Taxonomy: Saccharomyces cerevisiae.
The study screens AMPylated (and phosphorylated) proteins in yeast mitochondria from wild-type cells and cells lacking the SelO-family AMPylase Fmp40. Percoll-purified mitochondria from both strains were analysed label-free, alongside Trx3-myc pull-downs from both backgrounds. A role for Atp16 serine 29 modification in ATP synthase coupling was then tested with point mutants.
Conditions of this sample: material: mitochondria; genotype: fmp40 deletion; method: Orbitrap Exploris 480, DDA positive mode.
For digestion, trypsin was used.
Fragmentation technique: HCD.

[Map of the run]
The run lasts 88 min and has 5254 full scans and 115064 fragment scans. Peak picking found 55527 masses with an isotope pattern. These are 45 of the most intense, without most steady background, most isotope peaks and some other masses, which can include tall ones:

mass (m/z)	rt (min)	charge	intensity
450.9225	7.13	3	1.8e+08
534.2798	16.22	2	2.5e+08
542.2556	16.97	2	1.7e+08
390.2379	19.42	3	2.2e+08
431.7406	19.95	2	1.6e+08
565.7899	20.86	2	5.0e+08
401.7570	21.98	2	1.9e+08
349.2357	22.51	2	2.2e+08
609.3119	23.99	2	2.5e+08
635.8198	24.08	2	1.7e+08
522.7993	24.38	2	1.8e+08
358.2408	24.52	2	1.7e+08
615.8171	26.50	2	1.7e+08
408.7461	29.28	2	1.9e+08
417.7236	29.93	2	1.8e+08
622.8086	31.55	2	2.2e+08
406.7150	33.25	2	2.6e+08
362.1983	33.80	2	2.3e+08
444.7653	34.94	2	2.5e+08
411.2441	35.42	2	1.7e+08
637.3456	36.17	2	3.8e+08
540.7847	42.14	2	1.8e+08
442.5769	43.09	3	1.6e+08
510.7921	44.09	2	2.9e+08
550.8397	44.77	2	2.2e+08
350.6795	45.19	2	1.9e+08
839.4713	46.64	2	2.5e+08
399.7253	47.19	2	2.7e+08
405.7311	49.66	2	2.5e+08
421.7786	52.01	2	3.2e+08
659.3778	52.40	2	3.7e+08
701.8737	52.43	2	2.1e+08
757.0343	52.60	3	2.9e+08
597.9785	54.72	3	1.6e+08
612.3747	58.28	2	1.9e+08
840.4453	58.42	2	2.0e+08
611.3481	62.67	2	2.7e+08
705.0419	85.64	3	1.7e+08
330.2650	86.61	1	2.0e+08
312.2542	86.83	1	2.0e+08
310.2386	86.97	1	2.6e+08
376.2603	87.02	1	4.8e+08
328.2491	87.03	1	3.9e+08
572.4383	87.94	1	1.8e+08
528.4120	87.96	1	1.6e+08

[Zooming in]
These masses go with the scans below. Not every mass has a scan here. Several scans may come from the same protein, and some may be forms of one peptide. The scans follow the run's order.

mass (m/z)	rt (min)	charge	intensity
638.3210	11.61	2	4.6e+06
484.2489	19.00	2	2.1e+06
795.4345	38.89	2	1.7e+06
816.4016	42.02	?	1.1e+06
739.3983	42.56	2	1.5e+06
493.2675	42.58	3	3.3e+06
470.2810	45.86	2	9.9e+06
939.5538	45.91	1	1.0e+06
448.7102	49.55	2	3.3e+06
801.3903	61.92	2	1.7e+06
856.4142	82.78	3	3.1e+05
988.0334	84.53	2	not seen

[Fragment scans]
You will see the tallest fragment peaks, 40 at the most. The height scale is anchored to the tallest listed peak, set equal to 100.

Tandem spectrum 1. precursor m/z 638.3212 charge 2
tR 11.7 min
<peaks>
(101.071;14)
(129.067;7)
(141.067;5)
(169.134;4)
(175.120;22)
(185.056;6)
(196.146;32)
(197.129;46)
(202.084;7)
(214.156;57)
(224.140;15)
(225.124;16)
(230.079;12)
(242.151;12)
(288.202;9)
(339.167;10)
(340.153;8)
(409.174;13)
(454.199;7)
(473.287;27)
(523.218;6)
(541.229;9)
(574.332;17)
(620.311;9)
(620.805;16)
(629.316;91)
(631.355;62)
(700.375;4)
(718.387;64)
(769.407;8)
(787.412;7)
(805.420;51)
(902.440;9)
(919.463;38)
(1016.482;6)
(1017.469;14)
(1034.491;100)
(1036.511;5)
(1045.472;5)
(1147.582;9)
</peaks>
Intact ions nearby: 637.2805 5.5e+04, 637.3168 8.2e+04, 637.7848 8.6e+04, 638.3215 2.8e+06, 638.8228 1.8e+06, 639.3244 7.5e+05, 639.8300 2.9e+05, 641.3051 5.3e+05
Fragment assignments: y1 175.120 | y2 288.202 | y4 473.287 | y5 574.332 | y6 631.355 | y7 718.387 | y8 805.420 | y9 919.463 | y10 1034.491 | y11 1147.582 | b2 242.151 | y7-H2O 700.375 | y8-H2O 787.412 | y9-NH3 902.440 | y10-H2O 1016.482 | y10-NH3 1017.469 | b2-H2O 224.140 | b2-NH3 225.124 | b3-H2O 339.167 | b3-NH3 340.153 | b4-NH3 454.199 | b5-NH3 541.229 | a1 101.071 | a2 214.156 | precursor-H2O++ 629.316 | int NS 202.084 | int DN 230.079
Putative IDs: {"QLDNSSGTGQLR": "99%"}

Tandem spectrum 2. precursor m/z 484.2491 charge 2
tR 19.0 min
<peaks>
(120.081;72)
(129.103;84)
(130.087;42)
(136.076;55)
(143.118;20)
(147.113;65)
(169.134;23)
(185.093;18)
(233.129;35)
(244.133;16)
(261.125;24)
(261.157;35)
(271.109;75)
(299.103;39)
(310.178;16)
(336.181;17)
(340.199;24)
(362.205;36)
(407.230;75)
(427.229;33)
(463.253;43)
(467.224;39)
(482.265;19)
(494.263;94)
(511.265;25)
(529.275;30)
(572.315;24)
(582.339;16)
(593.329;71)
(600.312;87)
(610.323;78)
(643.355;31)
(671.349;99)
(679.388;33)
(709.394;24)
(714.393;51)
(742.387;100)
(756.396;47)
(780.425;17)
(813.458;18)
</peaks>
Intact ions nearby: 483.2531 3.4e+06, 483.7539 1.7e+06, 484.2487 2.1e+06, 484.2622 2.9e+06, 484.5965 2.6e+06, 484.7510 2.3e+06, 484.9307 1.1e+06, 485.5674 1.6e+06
Fragment assignments: y1 147.113 | y2 310.178 | y3 407.230 | y4 494.263 | y5 593.329 | y6 756.396 | y7++ 427.229 | y1-H2O 129.103 | y1-NH3 130.087 | Imm-Y 136.076
Putative IDs: {"NPYVSPYK": "99%"}

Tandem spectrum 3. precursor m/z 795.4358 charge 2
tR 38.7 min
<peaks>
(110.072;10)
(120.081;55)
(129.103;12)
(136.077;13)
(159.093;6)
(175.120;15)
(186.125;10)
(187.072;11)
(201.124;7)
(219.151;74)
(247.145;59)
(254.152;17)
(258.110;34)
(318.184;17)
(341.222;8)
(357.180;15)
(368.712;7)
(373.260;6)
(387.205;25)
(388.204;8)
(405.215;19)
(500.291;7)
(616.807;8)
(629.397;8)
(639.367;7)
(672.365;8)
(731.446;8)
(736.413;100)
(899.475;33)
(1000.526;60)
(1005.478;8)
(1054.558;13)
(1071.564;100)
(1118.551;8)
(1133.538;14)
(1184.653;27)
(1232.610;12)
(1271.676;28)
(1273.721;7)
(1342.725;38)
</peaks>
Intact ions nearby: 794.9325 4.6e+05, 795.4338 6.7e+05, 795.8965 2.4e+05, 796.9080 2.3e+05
Fragment assignments: y1 175.120 | y3 373.260 | y5 639.367 | y6 736.413 | y7 899.475 | y8 1000.526 | y9 1071.564 | y10 1184.653 | y11 1271.676 | y12 1342.725 | b2 247.145 | b3 318.184 | b4 405.215 | b4-H2O 387.205 | b5-H2O 500.291 | b7-H2O 672.365 | a2 219.151 | int SI 201.124 | Imm-H 110.072 | Imm-F 120.081 | Imm-Y 136.077
Putative IDs: {"FVASIATYPHEVVR selected as M+1": "99%"}

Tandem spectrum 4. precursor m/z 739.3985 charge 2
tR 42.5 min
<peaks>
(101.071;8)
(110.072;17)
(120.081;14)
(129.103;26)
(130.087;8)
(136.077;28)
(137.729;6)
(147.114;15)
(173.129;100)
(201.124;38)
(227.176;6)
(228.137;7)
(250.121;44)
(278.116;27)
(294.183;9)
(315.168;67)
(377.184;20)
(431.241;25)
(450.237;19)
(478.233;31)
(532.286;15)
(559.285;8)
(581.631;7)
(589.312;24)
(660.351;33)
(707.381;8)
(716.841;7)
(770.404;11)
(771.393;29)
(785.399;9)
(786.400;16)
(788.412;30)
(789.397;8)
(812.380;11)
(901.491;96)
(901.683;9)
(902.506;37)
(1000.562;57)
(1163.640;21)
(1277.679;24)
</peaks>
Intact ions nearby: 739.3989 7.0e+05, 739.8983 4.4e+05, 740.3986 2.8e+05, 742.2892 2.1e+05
Fragment assignments: y1 147.114 | y2 294.183 | y3 431.241 | y4 532.286 | y5 589.312 | y6 660.351 | y7 788.412 | y8 901.491 | y9 1000.562 | y11 1277.679 | b2 201.124 | b3 315.168 | b4 478.233 | y1-H2O 129.103 | y1-NH3 130.087 | y7-H2O 770.404 | b5-H2O 559.285 | a2 173.129 | a4 450.237 | int IN 228.137 | int NY-CO 250.121 | int NY 278.116 | int NYV 377.184 | Imm-Q 101.071 | Imm-H 110.072 | Imm-F 120.081 | Imm-Y 136.077
Putative IDs: {"SINYVIQAGTHFK": "99%"}

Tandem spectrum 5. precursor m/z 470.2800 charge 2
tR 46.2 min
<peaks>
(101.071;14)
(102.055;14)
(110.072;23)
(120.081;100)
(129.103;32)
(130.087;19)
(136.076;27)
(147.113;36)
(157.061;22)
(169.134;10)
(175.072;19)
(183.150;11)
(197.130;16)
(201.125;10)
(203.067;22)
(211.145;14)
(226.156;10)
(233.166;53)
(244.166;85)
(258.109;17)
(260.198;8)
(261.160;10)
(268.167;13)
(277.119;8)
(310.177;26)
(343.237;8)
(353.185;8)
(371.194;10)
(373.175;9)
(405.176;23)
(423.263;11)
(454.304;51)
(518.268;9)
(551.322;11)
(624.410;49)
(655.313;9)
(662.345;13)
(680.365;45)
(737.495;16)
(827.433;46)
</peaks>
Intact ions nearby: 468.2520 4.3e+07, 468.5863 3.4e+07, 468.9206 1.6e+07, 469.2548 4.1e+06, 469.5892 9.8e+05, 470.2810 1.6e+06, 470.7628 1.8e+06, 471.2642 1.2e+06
Fragment assignments: y1 147.113 | y2 244.166 | y4 454.304 | y6 624.410 | y7 737.495 | b2 203.067 | b4 373.175 | y1-H2O 129.103 | y1-NH3 130.087 | y2-H2O 226.156 | a2 175.072 | int GIP 268.167
Putative IDs: {"SDIGIPLPK": "99%"}

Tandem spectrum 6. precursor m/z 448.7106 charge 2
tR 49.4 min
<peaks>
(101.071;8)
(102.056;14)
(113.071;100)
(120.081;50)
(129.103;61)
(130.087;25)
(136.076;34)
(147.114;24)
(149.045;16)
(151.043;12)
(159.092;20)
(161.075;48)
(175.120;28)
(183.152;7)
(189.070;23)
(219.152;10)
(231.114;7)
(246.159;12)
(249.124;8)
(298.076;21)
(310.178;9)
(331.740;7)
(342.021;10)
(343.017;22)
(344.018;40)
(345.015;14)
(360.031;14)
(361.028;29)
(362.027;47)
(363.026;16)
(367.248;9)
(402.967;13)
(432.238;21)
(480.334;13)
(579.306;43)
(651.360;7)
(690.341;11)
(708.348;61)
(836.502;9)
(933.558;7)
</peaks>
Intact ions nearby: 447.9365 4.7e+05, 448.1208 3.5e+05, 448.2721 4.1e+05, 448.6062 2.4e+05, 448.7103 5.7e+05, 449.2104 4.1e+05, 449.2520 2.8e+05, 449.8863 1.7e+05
Fragment assignments: y1 175.120 | y2 246.159 | y3 432.238 | y4 579.306 | y5 708.348 | b2 189.070 | y5-H2O 690.341 | a2 161.075 | Imm-E 102.056 | Imm-F 120.081 | Imm-W 159.092
Putative IDs: {"GMEFWAR": "99%"}

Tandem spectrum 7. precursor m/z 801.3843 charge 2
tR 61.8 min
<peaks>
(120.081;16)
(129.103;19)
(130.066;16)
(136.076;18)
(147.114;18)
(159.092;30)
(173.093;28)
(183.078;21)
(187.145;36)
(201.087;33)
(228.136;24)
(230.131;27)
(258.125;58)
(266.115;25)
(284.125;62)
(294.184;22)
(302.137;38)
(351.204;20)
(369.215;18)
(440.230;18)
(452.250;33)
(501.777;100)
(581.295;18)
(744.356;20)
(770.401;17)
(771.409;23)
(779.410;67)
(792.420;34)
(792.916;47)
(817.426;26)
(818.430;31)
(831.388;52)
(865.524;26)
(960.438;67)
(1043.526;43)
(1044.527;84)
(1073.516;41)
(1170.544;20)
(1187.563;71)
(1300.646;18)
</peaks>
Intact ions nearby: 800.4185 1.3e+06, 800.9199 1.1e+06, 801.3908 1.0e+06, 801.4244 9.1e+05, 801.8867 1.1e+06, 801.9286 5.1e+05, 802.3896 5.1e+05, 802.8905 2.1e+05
Fragment assignments: y1 147.114 | y2 294.184 | y4 452.250 | y5 581.295 | y6 744.356 | y7 831.388 | y8 960.438 | y9 1073.516 | y10 1187.563 | y11 1300.646 | b2 201.087 | b3 302.137 | y1-H2O 129.103 | y10-NH3 1170.544 | b2-H2O 183.078 | b3-H2O 284.125 | a2 173.093 | int IN 228.136 | Imm-F 120.081 | Imm-Y 136.076
Putative IDs: {"EATINLESYESAFK": "90%"}

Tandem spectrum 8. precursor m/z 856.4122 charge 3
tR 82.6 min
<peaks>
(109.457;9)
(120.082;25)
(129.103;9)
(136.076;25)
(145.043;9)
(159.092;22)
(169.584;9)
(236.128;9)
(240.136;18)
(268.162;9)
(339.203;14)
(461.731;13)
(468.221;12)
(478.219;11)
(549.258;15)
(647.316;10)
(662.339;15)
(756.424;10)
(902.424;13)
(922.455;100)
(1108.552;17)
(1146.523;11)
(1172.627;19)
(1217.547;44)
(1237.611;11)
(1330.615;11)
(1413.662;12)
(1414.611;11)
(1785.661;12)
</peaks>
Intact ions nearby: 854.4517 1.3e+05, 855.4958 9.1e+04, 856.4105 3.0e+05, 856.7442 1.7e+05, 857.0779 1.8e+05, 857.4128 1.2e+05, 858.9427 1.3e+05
Fragment assignments: y4 478.219 | y5 549.258 | y6 662.339 | y8 922.455 | y8++ 461.731 | y10 1108.552 | y11 1237.611 | b7 902.424 | b10 1217.547 | b11 1330.615 | b20++ 1146.523 | y1-H2O 129.103 | Imm-Y 136.076 | Imm-W 159.092
Putative IDs: {"KSIEEWEEDAIESVPYLASDEK": "90%"}

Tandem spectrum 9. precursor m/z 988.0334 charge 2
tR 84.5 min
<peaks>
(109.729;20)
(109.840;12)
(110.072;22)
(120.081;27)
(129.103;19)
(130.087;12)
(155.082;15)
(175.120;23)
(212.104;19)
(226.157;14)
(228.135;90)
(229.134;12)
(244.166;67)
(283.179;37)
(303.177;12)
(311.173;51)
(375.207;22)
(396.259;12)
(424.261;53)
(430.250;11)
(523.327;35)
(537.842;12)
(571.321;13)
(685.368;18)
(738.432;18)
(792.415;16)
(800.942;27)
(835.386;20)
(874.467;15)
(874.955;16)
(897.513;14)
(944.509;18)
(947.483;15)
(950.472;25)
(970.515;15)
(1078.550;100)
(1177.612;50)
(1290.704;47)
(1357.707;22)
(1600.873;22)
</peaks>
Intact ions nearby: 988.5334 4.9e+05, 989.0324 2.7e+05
Fragment assignments: y2 244.166 | y7 792.415 | y9 950.472 | y11 1078.550 | y12 1177.612 | y13 1290.704 | y17 1600.873 | y17++ 800.942 | y18++ 874.467 | b2 228.135 | b3 375.207 | b7 685.368 | b9 897.513 | y1-H2O 129.103 | y1-NH3 130.087 | y2-H2O 226.157 | int PG 155.082 | int PGG 212.104 | int NVP 311.173 | int PGGVL 424.261 | int PGGVLV 523.327 | Imm-F 120.081
Putative IDs: {"LNFPGGVLVGASAGFMNVPK": "90%"}

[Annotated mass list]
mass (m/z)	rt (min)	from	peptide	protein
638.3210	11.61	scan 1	QLDNSSGTGQLR	CIR2
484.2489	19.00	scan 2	NPYVSPYK	CIR2
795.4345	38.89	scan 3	FVASIATYPHEVVR selected as M+1	RIM2
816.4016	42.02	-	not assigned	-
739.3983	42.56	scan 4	SINYVIQAGTHFK	RIM2
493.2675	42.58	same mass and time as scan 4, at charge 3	SINYVIQAGTHFK	RIM2
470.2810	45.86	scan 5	SDIGIPLPK	CIR2
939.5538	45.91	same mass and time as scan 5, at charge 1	SDIGIPLPK	CIR2
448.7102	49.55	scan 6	GMEFWAR	CIR2
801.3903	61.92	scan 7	EATINLESYESAFK	CIR2
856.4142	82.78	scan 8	KSIEEWEEDAIESVPYLASDEK	RIM2
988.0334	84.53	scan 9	LNFPGGVLVGASAGFMNVPK	CIR2

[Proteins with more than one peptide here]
- Scans 1, 2, 5, 6, 7 and 9: 6 peptides of Probable electron transfer flavoprotein-ubiquinone oxidoreductase, mitochondrial (CIR2, Q08822). These scans cover residues 83-94, 128-136, 233-239, 328-335, 374-393 and 437-450 of its 631 residues.
- Scans 3, 4 and 8: 3 peptides of Mitochondrial pyrimidine nucleotide transporter RIM2 (RIM2, P38127). These scans cover residues 4-25, 105-117 and 300-313 of its 377 residues.